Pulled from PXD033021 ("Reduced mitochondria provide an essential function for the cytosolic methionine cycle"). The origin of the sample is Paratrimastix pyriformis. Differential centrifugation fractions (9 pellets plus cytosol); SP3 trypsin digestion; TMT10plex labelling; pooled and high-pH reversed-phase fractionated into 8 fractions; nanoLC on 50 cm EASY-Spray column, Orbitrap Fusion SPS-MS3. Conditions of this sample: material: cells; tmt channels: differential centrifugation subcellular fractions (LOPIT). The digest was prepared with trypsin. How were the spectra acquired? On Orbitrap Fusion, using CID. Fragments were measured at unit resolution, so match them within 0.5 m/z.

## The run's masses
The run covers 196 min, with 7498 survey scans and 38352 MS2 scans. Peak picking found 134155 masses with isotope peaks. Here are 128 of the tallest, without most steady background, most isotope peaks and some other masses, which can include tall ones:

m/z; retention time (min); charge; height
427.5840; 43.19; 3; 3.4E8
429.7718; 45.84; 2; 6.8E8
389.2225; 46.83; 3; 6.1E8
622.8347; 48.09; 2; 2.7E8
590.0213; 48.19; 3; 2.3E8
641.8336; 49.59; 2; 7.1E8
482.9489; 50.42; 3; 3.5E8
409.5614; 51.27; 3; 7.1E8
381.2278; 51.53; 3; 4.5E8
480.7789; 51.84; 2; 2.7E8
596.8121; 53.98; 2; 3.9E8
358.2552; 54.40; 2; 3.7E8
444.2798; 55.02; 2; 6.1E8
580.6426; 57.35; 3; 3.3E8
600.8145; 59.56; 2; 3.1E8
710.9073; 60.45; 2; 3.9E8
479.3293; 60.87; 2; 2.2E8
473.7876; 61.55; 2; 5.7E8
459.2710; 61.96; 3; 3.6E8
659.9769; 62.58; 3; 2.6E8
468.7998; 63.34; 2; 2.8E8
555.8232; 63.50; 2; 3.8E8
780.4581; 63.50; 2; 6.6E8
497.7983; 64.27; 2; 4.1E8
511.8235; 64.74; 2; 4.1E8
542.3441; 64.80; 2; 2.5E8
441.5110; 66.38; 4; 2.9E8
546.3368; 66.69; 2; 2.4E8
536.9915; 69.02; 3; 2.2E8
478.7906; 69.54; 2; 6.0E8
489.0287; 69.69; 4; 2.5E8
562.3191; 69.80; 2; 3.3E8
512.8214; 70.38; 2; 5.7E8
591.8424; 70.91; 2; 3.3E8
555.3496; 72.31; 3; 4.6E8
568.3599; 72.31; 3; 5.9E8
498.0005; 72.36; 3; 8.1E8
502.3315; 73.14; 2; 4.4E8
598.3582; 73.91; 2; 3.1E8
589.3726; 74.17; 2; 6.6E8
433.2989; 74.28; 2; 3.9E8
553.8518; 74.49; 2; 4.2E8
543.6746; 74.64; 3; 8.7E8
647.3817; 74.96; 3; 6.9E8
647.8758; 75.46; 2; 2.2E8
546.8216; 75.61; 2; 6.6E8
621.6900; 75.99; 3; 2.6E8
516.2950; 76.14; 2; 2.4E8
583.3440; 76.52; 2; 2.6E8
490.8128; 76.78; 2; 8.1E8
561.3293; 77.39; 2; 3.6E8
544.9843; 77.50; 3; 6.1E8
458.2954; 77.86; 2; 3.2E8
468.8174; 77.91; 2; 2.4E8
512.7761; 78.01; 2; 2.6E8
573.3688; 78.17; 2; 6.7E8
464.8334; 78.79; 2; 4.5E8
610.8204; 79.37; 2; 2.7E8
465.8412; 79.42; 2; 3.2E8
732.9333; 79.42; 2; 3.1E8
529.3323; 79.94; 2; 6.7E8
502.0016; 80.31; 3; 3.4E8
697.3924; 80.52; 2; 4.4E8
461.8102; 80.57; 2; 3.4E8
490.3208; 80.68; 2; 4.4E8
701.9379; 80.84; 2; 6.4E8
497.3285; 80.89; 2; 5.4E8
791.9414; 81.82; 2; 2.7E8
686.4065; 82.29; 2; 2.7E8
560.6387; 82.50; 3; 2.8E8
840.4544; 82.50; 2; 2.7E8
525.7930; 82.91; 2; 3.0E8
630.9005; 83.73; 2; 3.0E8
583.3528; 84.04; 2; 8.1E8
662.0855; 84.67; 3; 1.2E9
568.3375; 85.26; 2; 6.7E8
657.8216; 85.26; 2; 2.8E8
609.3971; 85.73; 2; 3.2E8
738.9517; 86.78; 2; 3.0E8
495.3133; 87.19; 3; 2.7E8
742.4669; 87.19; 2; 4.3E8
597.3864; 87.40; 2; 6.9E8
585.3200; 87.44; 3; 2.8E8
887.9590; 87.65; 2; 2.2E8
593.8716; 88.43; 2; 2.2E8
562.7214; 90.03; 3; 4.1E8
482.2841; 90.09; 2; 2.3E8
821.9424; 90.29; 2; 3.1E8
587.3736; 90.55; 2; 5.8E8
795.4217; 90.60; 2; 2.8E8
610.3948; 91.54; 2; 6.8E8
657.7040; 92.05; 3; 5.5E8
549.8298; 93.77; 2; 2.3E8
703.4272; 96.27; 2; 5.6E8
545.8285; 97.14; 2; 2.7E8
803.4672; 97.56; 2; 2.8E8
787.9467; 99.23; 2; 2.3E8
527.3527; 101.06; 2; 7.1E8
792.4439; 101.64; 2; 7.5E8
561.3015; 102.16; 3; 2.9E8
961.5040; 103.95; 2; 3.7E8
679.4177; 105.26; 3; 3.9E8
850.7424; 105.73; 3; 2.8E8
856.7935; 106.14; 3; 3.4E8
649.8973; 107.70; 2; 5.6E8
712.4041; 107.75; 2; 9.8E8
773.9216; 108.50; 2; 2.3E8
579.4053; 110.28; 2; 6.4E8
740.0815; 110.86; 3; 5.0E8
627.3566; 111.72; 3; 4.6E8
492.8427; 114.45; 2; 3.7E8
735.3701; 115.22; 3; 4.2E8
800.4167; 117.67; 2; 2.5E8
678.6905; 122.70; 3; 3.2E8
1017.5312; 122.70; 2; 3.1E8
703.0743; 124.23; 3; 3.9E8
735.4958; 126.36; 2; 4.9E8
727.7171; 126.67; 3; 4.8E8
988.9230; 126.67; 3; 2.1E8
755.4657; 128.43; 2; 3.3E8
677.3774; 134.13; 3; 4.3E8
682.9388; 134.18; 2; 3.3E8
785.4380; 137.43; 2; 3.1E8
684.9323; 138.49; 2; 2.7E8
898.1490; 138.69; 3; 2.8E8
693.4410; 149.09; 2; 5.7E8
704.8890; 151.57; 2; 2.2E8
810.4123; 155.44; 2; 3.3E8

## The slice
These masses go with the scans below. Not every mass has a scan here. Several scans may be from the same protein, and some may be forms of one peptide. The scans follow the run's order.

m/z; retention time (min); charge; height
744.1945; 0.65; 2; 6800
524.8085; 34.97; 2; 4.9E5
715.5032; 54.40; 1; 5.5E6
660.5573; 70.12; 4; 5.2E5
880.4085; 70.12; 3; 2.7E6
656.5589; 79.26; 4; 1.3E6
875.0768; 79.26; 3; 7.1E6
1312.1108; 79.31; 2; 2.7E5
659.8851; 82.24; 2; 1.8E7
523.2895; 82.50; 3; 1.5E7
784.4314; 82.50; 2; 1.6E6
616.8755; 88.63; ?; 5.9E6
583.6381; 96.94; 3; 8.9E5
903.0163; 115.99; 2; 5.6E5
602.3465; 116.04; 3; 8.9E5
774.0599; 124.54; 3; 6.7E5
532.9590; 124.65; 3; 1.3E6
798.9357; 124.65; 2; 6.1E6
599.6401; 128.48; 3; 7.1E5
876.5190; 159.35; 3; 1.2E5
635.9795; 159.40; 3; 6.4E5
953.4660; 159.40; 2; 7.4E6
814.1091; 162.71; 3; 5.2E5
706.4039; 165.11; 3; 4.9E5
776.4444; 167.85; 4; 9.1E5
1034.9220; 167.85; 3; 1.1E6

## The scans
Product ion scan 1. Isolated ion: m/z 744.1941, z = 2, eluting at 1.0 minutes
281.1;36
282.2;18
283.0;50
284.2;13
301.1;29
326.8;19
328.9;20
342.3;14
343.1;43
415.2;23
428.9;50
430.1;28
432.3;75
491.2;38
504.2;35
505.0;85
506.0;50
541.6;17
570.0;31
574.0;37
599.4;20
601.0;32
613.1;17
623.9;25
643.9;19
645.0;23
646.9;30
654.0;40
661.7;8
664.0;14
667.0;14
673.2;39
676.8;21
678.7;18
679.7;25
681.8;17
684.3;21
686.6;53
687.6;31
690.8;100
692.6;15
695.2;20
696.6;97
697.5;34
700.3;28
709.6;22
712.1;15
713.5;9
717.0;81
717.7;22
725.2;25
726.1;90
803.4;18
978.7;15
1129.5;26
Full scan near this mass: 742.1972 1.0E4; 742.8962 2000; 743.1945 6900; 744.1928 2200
Peaks accounted for: nothing assigned
Candidates, best first: not identified

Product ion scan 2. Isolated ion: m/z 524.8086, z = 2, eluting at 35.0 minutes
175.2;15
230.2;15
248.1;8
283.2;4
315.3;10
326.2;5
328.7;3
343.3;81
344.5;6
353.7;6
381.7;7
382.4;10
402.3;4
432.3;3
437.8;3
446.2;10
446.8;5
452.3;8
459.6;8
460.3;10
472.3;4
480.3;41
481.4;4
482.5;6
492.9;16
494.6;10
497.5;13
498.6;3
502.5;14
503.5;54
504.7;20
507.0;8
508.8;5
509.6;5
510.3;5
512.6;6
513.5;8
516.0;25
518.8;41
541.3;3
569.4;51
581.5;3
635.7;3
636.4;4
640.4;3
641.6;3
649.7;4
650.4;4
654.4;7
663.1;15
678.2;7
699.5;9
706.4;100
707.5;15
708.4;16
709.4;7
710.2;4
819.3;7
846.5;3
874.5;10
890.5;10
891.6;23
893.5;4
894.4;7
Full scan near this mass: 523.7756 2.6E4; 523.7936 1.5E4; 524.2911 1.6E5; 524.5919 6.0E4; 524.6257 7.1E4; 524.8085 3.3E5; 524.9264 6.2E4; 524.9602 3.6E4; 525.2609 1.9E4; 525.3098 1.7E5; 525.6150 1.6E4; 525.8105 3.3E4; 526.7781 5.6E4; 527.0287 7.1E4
Peaks accounted for:
706.4	y6
343.3	b1 or y3
569.4	y5
480.3	b2
516.0	precursor-H2O(2+)
707.5	y6 isotope
175.2	y1
315.3	a1
874.5	b6
452.3	a2
326.2	y3-NH3
472.3	y4
481.4	b2 isotope
846.5	a6
Candidates, best first:
* (+229.16)-LHPEPAR (moderate)

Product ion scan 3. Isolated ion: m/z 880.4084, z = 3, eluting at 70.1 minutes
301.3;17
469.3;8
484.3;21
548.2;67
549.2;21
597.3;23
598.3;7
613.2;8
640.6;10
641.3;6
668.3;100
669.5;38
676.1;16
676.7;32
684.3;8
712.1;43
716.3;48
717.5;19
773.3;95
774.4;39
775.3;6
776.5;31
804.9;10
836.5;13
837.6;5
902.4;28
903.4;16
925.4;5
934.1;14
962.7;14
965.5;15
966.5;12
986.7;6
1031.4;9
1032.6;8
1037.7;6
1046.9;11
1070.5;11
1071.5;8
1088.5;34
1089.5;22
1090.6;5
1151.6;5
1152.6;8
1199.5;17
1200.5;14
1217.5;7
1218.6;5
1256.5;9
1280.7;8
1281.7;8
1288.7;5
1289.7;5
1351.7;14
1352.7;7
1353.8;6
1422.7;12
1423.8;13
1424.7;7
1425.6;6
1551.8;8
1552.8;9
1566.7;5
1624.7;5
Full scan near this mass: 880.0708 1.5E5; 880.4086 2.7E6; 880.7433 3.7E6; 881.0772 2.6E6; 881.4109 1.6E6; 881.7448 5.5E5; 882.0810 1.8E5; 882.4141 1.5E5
Peaks accounted for:
668.3	b6
773.3	y7
548.2	y4
716.3	y6
712.1	b14(2+)
774.4	y7 isotope
669.5	b6 isotope
1088.5	y10
676.7	b13(2+)
776.5	b15(2+)
902.4	y8
597.3	b5
1089.5	y10 isotope
549.2	y4 isotope
717.5	y6 isotope
1199.5	y11-H2O
301.3	b1 or y5-H2O(2+)
903.4	y8 isotope
965.5	b9
934.1	b18(2+)
962.7	b19(2+)
1351.7	b13
1423.8	b14 isotope
836.5	b8
1422.7	b14
1070.5	y10-H2O
1046.9	b21(2+)
640.6	b12(2+)
804.9	b16(2+)
1552.8	b15 isotope
1031.4	y9
1280.7	b12
1281.7	b12 isotope
469.3	b3
1551.8	b15
598.3	b5 isotope
1352.7	b13 isotope
1217.5	y11
1037.7	b21-H2O(2+)
986.7	y19(2+)
1288.7	y12
1218.6	y11 isotope
1151.6	b11
1289.7	y12 isotope
837.6	b8 isotope
Candidates, best first:
* (+229.16)-APAGAAPAEGEEAAEGEEGPAPM(+15.99)ER (very high)

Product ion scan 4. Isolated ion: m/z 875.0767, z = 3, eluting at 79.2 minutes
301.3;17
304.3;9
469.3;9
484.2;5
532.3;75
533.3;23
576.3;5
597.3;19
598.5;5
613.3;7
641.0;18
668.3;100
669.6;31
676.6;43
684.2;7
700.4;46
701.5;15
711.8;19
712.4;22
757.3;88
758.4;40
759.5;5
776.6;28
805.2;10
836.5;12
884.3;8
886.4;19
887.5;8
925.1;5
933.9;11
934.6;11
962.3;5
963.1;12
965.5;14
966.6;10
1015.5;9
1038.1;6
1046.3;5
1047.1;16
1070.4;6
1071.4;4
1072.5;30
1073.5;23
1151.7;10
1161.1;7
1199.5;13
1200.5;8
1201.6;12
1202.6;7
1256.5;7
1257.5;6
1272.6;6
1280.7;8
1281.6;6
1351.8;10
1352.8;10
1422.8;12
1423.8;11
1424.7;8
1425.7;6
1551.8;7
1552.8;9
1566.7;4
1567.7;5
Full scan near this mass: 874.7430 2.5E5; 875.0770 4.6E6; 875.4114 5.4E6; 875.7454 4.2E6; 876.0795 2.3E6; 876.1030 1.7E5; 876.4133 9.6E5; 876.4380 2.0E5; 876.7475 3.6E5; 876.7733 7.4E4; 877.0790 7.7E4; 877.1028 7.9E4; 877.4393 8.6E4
Compared with scan 3, the neutral mass is about 16.00 Da lighter. Recurring here: scan 3's b13(2+), b14, b14(2+), b15, b15(2+), b16(2+), b18(2+) and b19(2+). Shifted by that mass: scan 3's y4 to 532.3, y6 to 700.4, y7 to 757.3, y8 to 886.4, y9 to 1015.5.
Peaks accounted for:
668.3	b6
757.3	y7
532.3	y4
700.4	y6
676.6	b13(2+)
758.4	y7 isotope
1072.5	y10
776.6	b15(2+)
533.3	y4 isotope
1073.5	y10 isotope
886.4	y8
711.8	b14(2+)
597.3	b5
641.0	b12(2+)
301.3	b1
701.5	y6 isotope
965.5	b9
1201.6	y11
836.5	b8
1422.8	b14
933.9	b18(2+)
1423.8	b14 isotope
805.2	b16(2+)
966.6	b9 isotope
1351.8	b13
1352.8	b13 isotope
1151.7	b11 or b23-H2O(2+)
469.3	b3
1015.5	y9
304.3	y2
1280.7	b12
887.5	y8 isotope
1202.6	y11 isotope
1551.8	b15
1272.6	y12
1281.6	b12 isotope
962.3	b19(2+)
598.5	b5 isotope
925.1	b18-H2O(2+)
576.3	b11(2+)
Candidates, best first:
* (+229.16)-APAGAAPAEGEEAAEGEEGPAPMER (very high)

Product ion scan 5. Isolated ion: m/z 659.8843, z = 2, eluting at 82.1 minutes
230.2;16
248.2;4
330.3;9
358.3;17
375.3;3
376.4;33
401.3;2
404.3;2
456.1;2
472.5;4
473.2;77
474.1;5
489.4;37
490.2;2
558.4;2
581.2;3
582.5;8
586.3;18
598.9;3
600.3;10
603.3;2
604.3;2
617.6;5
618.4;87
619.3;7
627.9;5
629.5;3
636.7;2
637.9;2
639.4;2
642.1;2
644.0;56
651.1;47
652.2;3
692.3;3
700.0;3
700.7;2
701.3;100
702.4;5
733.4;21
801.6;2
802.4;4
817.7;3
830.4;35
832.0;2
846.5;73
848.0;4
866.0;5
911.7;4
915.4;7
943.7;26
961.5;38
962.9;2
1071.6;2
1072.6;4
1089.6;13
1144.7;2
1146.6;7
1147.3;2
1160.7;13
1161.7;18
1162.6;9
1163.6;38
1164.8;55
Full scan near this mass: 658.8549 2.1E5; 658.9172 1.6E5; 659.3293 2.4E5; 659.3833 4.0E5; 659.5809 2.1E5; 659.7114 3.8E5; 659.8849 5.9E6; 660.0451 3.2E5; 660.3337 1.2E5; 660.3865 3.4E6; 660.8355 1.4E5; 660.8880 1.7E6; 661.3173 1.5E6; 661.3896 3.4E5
Peaks accounted for:
701.3	b4
618.4	y3
473.2	b2
846.5	y5
651.1	precursor-H2O(2+)
961.5	y6
489.4	y2
830.4	b5
376.4	y1
943.7	b6 or y6-H2O
733.4	y4
586.3	b3
358.3	b1 or y1-H2O
600.3	y3-H2O
330.3	a1
619.3	y3 isotope
702.4	b4 isotope
474.1	b2 isotope
802.4	a5
558.4	a3
490.2	y2 isotope
Candidates, best first:
* (+229.16)-QDLDELK(+229.16) (very high)

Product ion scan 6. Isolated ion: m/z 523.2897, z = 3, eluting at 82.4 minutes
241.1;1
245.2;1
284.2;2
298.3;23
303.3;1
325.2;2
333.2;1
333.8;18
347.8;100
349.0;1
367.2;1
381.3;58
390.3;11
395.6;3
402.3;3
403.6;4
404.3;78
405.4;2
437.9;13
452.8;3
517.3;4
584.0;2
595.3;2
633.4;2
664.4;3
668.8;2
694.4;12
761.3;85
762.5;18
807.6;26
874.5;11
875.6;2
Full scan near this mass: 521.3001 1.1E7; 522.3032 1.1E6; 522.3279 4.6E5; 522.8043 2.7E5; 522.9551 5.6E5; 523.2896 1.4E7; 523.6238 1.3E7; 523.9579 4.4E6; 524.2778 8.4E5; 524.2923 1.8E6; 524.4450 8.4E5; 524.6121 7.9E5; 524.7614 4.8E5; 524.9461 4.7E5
Peaks accounted for:
347.8	b4(2+)
761.3	y7
404.3	b5(2+)
381.3	y7(2+)
807.6	b5
298.3	b3(2+)
762.5	y7 isotope
437.9	y8(2+)
694.4	b4
874.5	y8
664.4	y6
402.3	y4
452.8	b6(2+)
584.0	b8(2+)
875.6	y8 isotope
Candidates, best first:
* (+229.16)-HNNVLPFDVAGR (very high)

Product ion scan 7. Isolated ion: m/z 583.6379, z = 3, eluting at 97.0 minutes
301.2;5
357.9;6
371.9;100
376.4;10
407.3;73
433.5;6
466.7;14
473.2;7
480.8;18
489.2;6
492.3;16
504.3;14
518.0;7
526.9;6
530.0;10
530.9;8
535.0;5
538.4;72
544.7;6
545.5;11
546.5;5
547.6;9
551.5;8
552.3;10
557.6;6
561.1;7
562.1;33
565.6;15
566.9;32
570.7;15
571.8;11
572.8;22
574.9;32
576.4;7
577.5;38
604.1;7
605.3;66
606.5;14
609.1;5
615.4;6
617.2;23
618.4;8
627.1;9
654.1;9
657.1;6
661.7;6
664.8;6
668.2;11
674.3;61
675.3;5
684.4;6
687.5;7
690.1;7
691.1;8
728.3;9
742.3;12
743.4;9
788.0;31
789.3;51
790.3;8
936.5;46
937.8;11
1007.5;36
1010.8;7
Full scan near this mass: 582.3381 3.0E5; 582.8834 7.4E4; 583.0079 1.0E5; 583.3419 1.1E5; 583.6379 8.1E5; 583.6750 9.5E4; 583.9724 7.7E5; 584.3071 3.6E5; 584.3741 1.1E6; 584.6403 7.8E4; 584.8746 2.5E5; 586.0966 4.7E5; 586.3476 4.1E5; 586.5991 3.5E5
Peaks accounted for:
371.9	b4(2+)
407.3	b5(2+)
538.4	b7(2+)
605.3	b3
674.3	y6
789.3	y7
936.5	y8
1007.5	y9
566.9	b8(2+)
788.0	b12(2+)
617.2	y5
572.8	y10(2+)
480.8	b6(2+)
492.3	b2
504.3	y9(2+)
606.5	b3 isotope
742.3	b4
790.3	y7 isotope
618.4	y5 isotope
615.4	b9(2+)
664.8	b10(2+)
675.3	y6 isotope
Candidates, best first:
* (+229.16)-YVIHAFDGPVMDR (very high)

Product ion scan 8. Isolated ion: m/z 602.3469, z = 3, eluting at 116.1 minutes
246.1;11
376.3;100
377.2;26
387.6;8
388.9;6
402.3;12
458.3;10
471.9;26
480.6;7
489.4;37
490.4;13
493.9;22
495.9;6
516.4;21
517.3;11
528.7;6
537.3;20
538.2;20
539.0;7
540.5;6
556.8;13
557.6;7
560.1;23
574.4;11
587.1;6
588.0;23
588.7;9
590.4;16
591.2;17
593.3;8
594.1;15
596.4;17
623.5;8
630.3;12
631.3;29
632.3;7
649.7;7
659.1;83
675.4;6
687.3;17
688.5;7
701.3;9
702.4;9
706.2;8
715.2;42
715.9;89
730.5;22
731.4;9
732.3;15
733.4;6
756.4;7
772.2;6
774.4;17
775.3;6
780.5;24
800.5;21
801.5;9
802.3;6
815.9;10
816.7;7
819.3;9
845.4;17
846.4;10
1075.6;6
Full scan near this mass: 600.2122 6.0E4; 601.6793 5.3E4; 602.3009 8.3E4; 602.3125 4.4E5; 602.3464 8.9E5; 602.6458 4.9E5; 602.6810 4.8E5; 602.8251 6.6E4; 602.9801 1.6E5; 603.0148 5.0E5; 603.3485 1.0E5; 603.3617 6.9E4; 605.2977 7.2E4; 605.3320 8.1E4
Peaks accounted for:
376.3	y1
659.1	b12(2+)
715.2	b13(2+)
489.4	y2
377.2	y1 isotope
493.9	b8(2+)
800.5	b6
537.3	b9(2+)
596.4	precursor-H2O(3+)
732.3	y5
490.4	y2 isotope
556.8	b10-H2O(2+)
630.3	b4
458.3	b7(2+)
588.7	y10(2+)
801.5	b6 isotope
701.3	b5
819.3	y6
623.5	b11(2+)
675.4	y4
733.4	y5 isotope
Candidates, best first:
* (+229.16)-GMLVAVDASGDALK(+229.16) (very high)

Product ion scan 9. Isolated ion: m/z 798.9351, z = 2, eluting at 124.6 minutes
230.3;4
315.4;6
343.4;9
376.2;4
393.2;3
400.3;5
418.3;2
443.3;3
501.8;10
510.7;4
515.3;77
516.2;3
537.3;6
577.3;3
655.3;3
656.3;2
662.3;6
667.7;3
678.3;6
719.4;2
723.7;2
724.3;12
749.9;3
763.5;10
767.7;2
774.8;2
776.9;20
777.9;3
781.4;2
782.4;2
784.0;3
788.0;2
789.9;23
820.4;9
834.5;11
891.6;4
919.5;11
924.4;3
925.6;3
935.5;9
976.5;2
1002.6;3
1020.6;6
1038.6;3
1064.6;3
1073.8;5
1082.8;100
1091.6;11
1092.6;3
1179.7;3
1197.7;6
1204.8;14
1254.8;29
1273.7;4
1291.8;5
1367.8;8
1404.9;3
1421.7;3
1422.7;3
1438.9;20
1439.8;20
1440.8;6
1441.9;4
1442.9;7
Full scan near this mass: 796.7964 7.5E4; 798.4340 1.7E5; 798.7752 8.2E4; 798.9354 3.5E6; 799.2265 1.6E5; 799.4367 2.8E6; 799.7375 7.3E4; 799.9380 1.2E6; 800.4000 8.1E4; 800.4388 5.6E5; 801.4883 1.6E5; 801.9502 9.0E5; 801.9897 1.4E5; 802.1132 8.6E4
Peaks accounted for:
1082.8	y10
515.3	b3
1254.8	y12
789.9	precursor-H2O(2+)
1204.8	b10
834.5	y8
1091.6	b9
919.5	b7
763.5	b5
935.5	y9
820.4	b6
343.4	b1
1020.6	b8
1197.7	y11
662.3	b4
315.4	a1
678.3	y6
1291.8	b11
400.3	b2
1073.8	b9-H2O
376.2	y3-NH3
891.6	a7
1273.7	b11-H2O
393.2	y3
1404.9	b12-H2O
516.2	b3 isotope
577.3	y5
1002.6	b8-H2O
1064.6	y10-H2O
1179.7	y11-H2O
1092.6	b9 isotope
Candidates, best first:
* (+229.16)-LGDFTGVTAISMR (very high)

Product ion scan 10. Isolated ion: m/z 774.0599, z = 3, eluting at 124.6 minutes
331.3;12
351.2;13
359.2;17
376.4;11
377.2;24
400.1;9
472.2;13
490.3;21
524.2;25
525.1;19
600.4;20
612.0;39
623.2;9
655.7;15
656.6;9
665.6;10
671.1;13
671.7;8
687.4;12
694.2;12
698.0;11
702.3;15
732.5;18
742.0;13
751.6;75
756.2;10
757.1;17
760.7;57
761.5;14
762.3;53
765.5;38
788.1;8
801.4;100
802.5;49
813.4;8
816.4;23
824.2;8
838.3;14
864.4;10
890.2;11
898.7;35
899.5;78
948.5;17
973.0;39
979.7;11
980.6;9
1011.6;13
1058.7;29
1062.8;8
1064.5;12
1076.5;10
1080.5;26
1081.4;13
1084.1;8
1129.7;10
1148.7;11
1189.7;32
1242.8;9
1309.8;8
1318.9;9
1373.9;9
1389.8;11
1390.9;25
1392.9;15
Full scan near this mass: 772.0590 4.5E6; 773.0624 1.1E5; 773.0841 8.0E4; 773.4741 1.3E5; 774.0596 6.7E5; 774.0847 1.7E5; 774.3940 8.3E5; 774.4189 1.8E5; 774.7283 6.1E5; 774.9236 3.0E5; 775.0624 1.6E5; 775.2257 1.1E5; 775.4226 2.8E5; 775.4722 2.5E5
Peaks accounted for:
801.4	b6
751.6	y6 or y14-H2O(2+)
760.7	y14(2+)
802.5	b6 isotope
973.0	b17(2+)
612.0	b11-H2O(2+)
898.7	b16(2+) or b7
1080.5	y9
524.2	y4
377.2	y3
490.3	y8(2+)
359.2	y3-H2O
702.3	b5
655.7	y12(2+)
1011.6	b8
1081.4	y9 isotope
979.7	y8 or y19-H2O(2+)
376.4	y6(2+)
890.2	b16-H2O(2+)
864.4	y7
623.2	y5
1309.8	y12
671.7	b12(2+)
1062.8	y9-H2O
Candidates, best first:
* (+229.16)-DAN(+0.98)GNVPIGTATDLQVFSDR (moderate)
* (+229.16)-DANGN(+0.98)VPIGTATDLQVFSDR (very low)
Positional isomers that this scan does not fully resolve.

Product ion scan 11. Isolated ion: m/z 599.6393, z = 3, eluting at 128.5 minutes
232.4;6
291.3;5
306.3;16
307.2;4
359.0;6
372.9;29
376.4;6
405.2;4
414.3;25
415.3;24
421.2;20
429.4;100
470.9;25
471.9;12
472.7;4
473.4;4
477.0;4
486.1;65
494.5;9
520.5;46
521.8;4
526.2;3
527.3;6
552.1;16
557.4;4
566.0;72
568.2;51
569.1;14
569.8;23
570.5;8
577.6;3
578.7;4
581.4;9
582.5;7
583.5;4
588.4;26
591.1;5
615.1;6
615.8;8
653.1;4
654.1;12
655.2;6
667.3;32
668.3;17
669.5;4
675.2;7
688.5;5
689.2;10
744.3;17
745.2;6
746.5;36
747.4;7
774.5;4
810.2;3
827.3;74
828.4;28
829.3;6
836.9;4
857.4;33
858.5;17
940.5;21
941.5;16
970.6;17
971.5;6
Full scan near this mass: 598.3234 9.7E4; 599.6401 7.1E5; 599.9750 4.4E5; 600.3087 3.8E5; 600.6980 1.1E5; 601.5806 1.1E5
Peaks accounted for:
429.4	b5(2+)
827.3	y6
566.0	b7(2+)
486.1	b6(2+)
568.2	y4
746.5	b10(2+)
857.4	b5
667.3	y5
372.9	b4(2+)
828.4	y6 isotope
470.9	y7(2+)
414.3	y6(2+)
940.5	y7
421.2	y3
970.6	b6
858.5	b5 isotope
744.3	b4
668.3	y5 isotope
941.5	y7 isotope
306.3	y2
569.1	y4 isotope
689.2	b9(2+)
581.4	b3
745.2	b4 isotope
527.3	y8(2+)
971.5	b6 isotope
291.3	b3(2+)
Candidates, best first:
* (+229.16)-HVDYLLC(+57.02)VFDMR (very high)

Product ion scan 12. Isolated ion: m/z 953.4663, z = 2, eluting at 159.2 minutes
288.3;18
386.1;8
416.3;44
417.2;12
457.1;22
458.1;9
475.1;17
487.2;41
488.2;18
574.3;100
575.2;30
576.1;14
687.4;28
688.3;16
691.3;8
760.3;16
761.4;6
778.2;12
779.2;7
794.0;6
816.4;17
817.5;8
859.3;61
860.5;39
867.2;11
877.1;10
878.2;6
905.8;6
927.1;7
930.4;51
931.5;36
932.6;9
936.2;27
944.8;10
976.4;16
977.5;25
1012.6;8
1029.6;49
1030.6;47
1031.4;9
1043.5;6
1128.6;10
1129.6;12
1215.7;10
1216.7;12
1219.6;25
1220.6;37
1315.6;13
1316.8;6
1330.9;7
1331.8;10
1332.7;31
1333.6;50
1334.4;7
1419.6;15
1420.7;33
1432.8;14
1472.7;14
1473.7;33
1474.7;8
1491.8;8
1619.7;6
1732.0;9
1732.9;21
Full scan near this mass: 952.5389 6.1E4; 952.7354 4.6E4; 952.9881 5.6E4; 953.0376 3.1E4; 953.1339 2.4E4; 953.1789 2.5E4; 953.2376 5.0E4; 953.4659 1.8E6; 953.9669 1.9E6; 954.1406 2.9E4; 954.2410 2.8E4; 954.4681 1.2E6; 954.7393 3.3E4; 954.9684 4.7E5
Peaks accounted for:
574.3	y5
859.3	b8-H2O
930.4	y8
1029.6	y9
416.3	y3
487.2	y4
860.5	b8-H2O isotope
931.5	y8 isotope
1332.7	b12
575.2	y5 isotope
687.4	y6
1219.6	b11
457.1	b4-H2O
1732.9	y16
488.2	y4 isotope
288.3	y2
816.4	y7
475.1	b4
976.4	b9
688.3	y6 isotope
760.3	b7-H2O
1419.6	b13
1472.7	b14-H2O
1315.6	b12-NH3
778.2	b7
417.2	y3 isotope
867.2	y16(2+)
944.8	precursor-H2O(2+)
877.1	b8
1215.7	y11
1128.6	y10
1732.0	b16
458.1	b4-H2O isotope
386.1	b3-H2O
817.5	y7 isotope
1012.6	y9-NH3
691.3	b6
1330.9	y12
779.2	b7 isotope
761.4	b7-H2O isotope
1316.8	b12-NH3 isotope
878.2	b8 isotope
Candidates, best first:
* (+42.01)-METATDSVVNELSAQLR (very high)

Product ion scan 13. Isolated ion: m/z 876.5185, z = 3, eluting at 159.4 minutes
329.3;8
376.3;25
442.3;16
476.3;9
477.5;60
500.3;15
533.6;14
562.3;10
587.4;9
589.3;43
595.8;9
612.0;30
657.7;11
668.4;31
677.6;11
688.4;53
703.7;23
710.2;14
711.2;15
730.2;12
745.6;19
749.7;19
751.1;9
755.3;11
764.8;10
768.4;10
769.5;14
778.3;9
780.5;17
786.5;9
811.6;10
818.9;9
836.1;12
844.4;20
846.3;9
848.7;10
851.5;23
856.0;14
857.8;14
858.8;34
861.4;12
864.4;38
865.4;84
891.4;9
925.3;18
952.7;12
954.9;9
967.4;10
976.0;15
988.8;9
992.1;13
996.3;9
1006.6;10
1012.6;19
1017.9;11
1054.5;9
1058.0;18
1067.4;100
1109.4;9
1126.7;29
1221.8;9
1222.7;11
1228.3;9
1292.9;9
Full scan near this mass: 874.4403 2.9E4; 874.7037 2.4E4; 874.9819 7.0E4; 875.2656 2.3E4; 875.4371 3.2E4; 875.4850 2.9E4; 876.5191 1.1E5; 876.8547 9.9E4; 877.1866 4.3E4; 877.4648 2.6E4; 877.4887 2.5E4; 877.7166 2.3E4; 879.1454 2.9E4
Peaks accounted for:
1067.4	b21-H2O(2+)
477.5	y2
668.4	b13(2+)
612.0	b12(2+)
1126.7	b22(2+)
376.3	y1
703.7	y11(2+) or b14(2+)
976.0	b19(2+)
1222.7	b12
755.3	b7
677.6	y4
562.3	b11(2+)
1006.6	y7
811.6	b16(2+)
778.3	y5
1221.8	y9
1292.9	y10
Candidates, best first:
* (+229.16)-TAPGAAGVVAVVLANTDLTTVTK(+229.16) (high)

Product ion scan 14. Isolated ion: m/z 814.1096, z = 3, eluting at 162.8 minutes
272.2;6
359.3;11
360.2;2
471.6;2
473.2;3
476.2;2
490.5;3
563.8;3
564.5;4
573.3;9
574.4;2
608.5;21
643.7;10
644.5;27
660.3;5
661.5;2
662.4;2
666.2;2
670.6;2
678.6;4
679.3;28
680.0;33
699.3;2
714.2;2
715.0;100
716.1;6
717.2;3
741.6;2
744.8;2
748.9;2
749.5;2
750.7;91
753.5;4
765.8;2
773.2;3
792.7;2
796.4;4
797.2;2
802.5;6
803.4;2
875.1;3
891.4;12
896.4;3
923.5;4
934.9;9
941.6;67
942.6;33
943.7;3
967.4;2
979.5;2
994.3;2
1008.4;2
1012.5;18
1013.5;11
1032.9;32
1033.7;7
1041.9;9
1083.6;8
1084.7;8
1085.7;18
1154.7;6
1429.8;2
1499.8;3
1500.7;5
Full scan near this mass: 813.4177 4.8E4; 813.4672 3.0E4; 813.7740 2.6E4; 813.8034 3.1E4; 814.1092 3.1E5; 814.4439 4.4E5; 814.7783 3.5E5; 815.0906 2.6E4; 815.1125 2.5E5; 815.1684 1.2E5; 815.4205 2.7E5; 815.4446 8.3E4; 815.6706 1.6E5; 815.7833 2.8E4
Peaks accounted for:
715.0	b12(2+)
750.7	b13(2+)
941.6	y9
942.6	y9 isotope
1032.9	y21(2+) or b19-H2O(2+)
679.3	b11(2+)
644.5	b4-H2O
608.5	b9(2+)
1012.5	y10
891.4	b16(2+)
1013.5	y10 isotope
359.3	y3
1041.9	b19(2+)
573.3	y5
934.9	b17(2+)
1083.6	y11
1154.7	y12
272.2	y2
660.3	y6
773.2	y16(2+)
1499.8	b13
896.4	b6
741.6	b13-H2O(2+)
979.5	b7-H2O
574.4	y5 isotope
670.6	b11-H2O(2+)
661.5	y6 isotope
749.5	b5
360.2	y3 isotope
Candidates, best first:
* (+229.16)-FVDASFTFAAAAAPAISTLSPR (very high)

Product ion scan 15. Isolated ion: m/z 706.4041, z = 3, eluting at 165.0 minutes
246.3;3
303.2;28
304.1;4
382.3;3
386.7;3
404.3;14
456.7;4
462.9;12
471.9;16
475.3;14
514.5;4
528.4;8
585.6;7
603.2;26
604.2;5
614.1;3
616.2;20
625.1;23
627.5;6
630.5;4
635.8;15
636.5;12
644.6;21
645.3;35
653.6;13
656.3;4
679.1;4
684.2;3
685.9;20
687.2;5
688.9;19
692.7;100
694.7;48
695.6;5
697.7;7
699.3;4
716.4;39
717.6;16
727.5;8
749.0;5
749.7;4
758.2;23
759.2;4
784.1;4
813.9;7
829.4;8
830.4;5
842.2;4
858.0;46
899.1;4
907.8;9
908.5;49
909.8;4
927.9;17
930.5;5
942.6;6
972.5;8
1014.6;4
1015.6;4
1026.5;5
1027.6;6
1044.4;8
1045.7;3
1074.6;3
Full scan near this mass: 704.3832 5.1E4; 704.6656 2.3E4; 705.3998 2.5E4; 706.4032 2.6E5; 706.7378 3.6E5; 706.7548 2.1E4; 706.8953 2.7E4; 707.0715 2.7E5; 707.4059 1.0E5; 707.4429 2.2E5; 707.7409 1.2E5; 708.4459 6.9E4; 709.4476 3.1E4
Peaks accounted for:
692.7	b11-H2O(2+)
716.4	y7
645.3	b10(2+)
303.2	y3
603.2	y6
758.2	b12(2+)
471.9	b7(2+)
635.8	b10-H2O(2+)
404.3	y4
475.3	y5
907.8	b15(2+)
829.4	y8
972.5	b17(2+)
727.5	b5
942.6	b7
830.4	y8 isotope
930.5	y9
604.2	y6 isotope
699.3	y7-NH3
246.3	y2
Candidates, best first:
* (+229.16)-LTVLANTMNTIIQATGAR (very high)

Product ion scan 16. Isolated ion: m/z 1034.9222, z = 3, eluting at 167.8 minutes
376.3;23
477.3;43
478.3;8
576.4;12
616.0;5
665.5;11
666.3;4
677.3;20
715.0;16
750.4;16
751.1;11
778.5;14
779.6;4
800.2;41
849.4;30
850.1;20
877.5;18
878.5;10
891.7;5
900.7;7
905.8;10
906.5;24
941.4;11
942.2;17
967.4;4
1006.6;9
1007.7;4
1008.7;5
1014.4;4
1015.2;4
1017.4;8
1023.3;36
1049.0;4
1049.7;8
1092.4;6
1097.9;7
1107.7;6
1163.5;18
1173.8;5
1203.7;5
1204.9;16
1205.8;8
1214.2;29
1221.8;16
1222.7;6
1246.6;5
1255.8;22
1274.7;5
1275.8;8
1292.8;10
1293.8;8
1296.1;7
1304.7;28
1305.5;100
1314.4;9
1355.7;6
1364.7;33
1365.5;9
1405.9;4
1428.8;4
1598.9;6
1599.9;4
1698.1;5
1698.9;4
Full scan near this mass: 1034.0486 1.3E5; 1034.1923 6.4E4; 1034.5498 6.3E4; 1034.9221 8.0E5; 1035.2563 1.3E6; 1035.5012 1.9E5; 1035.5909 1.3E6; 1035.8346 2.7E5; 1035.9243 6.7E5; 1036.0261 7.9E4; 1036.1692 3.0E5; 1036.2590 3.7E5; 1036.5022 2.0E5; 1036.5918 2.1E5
Compared with scan 13, this peptide measures about 475.21 Da heavier. Recurring here: scan 13's y1, y2, y5, y7, y9 and y10. Shifted by that mass, divided by the ion's charge: that scan's b11(2+) to 800.2 (b15(2+) here), b12 to 1698.1 (b16 here), b12(2+) to 849.4 (b16(2+) here), b16(2+) to 1049.0 (b20(2+) here), b22(2+) to 1364.7 (b26(2+) here).
Peaks accounted for:
477.3	y2
800.2	b15(2+)
1364.7	b26(2+)
849.4	b16(2+)
1304.7	b25-H2O(2+)
376.3	y1
677.3	y4 or a4
877.5	b6
1163.5	b22(2+)
750.4	b14(2+)
1204.9	b23-H2O(2+)
1221.8	y9
715.0	b13(2+)
778.5	y5
576.4	y3
665.5	b12(2+)
941.4	b18(2+)
1292.8	y10
878.5	b6 isotope
1006.6	y7
478.3	y2 isotope
1293.8	y10 isotope
1107.7	y8
1598.9	b15
1222.7	y9 isotope
1173.8	b10
1274.7	y10-H2O
1203.7	y9-H2O
1698.1	b16
891.7	y6
1049.0	b20(2+)
1599.9	b15 isotope
1698.9	b16 isotope
1405.9	y11
779.6	y5 isotope
1428.8	b13
1007.7	y7 isotope
Candidates, best first:
* (+229.16)-LTC(+57.02)TTAPGAAGVVAVVLANTDLTTVTK(+229.16) (very high)

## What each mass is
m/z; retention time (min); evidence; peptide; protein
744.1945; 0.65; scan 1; unlabelled; -
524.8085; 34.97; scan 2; (+229.16)-LHPEPAR (uncertain); Phospholipase D (A0ABQ8URV9), if the peptide is right
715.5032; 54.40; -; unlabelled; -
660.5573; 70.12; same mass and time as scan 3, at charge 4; (+229.16)-APAGAAPAEGEEAAEGEEGPAPM(+15.99)ER; Ribosome production factor 2 homolog (A0ABQ8UQP0)
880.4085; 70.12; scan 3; (+229.16)-APAGAAPAEGEEAAEGEEGPAPM(+15.99)ER; Ribosome production factor 2 homolog (A0ABQ8UQP0)
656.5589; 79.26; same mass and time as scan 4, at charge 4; (+229.16)-APAGAAPAEGEEAAEGEEGPAPMER; Ribosome production factor 2 homolog (A0ABQ8UQP0)
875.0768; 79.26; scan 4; (+229.16)-APAGAAPAEGEEAAEGEEGPAPMER; Ribosome production factor 2 homolog (A0ABQ8UQP0)
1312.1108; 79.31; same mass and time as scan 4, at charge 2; (+229.16)-APAGAAPAEGEEAAEGEEGPAPMER; Ribosome production factor 2 homolog (A0ABQ8UQP0)
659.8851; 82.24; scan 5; (+229.16)-QDLDELK(+229.16); Ribosome production factor 2 homolog (A0ABQ8UQP0)
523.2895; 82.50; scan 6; (+229.16)-HNNVLPFDVAGR; Ribosome production factor 2 homolog (A0ABQ8UQP0)
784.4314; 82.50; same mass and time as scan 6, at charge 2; (+229.16)-HNNVLPFDVAGR; Ribosome production factor 2 homolog (A0ABQ8UQP0)
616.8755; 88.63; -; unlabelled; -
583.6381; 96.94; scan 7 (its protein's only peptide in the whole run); (+229.16)-YVIHAFDGPVMDR; Uncharacterized protein (A0ABQ8UKE0) (rests on one peptide)
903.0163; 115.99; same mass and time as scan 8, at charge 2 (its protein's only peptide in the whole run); (+229.16)-GMLVAVDASGDALK(+229.16); Fructose-1-phosphate kinase (A0ABQ8UNA9) (rests on one peptide)
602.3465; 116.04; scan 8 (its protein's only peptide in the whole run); (+229.16)-GMLVAVDASGDALK(+229.16); Fructose-1-phosphate kinase (A0ABQ8UNA9) (rests on one peptide)
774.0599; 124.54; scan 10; (+229.16)-DAN(+0.98)GNVPIGTATDLQVFSDR (site uncertain); Phospholipase D (A0ABQ8URV9)
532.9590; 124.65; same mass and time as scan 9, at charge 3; (+229.16)-LGDFTGVTAISMR; Phospholipase D (A0ABQ8URV9)
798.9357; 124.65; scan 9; (+229.16)-LGDFTGVTAISMR; Phospholipase D (A0ABQ8URV9)
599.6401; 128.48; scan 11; (+229.16)-HVDYLLC(+57.02)VFDMR; Phospholipase D (A0ABQ8URV9)
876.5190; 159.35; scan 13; (+229.16)-TAPGAAGVVAVVLANTDLTTVTK(+229.16); Phospholipase D (A0ABQ8URV9)
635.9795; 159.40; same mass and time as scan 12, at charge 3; (+42.01)-METATDSVVNELSAQLR; Ribosome production factor 2 homolog (A0ABQ8UQP0)
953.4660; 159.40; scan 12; (+42.01)-METATDSVVNELSAQLR; Ribosome production factor 2 homolog (A0ABQ8UQP0)
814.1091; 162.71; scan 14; (+229.16)-FVDASFTFAAAAAPAISTLSPR; Phospholipase D (A0ABQ8URV9)
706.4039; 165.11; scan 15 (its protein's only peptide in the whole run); (+229.16)-LTVLANTMNTIIQATGAR; a variant or close relative of Cell division cycle protein 27 (A0ABQ8ULF0) (rests on one peptide)
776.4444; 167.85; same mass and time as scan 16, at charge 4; (+229.16)-LTC(+57.02)TTAPGAAGVVAVVLANTDLTTVTK(+229.16); Phospholipase D (A0ABQ8URV9)
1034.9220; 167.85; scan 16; (+229.16)-LTC(+57.02)TTAPGAAGVVAVVLANTDLTTVTK(+229.16); Phospholipase D (A0ABQ8URV9)

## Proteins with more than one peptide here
- Scans 3, 4, 5, 6 and 12: 4 peptides of Ribosome production factor 2 homolog (PAPYR_3251, A0ABQ8UQP0). These scans cover residues 1-17, 75-86, 310-316 and 330-354 of its 431 residues.
- Scans 9, 10, 11, 13, 14 and 16: 6 peptides of Phospholipase D (PAPYR_1545, A0ABQ8URV9). These scans cover residues 1340-1351, 1457-1476, 1653-1665, 2159-2180 and 2513-2539 of its 3016 residues. Scan 2 may belong here too.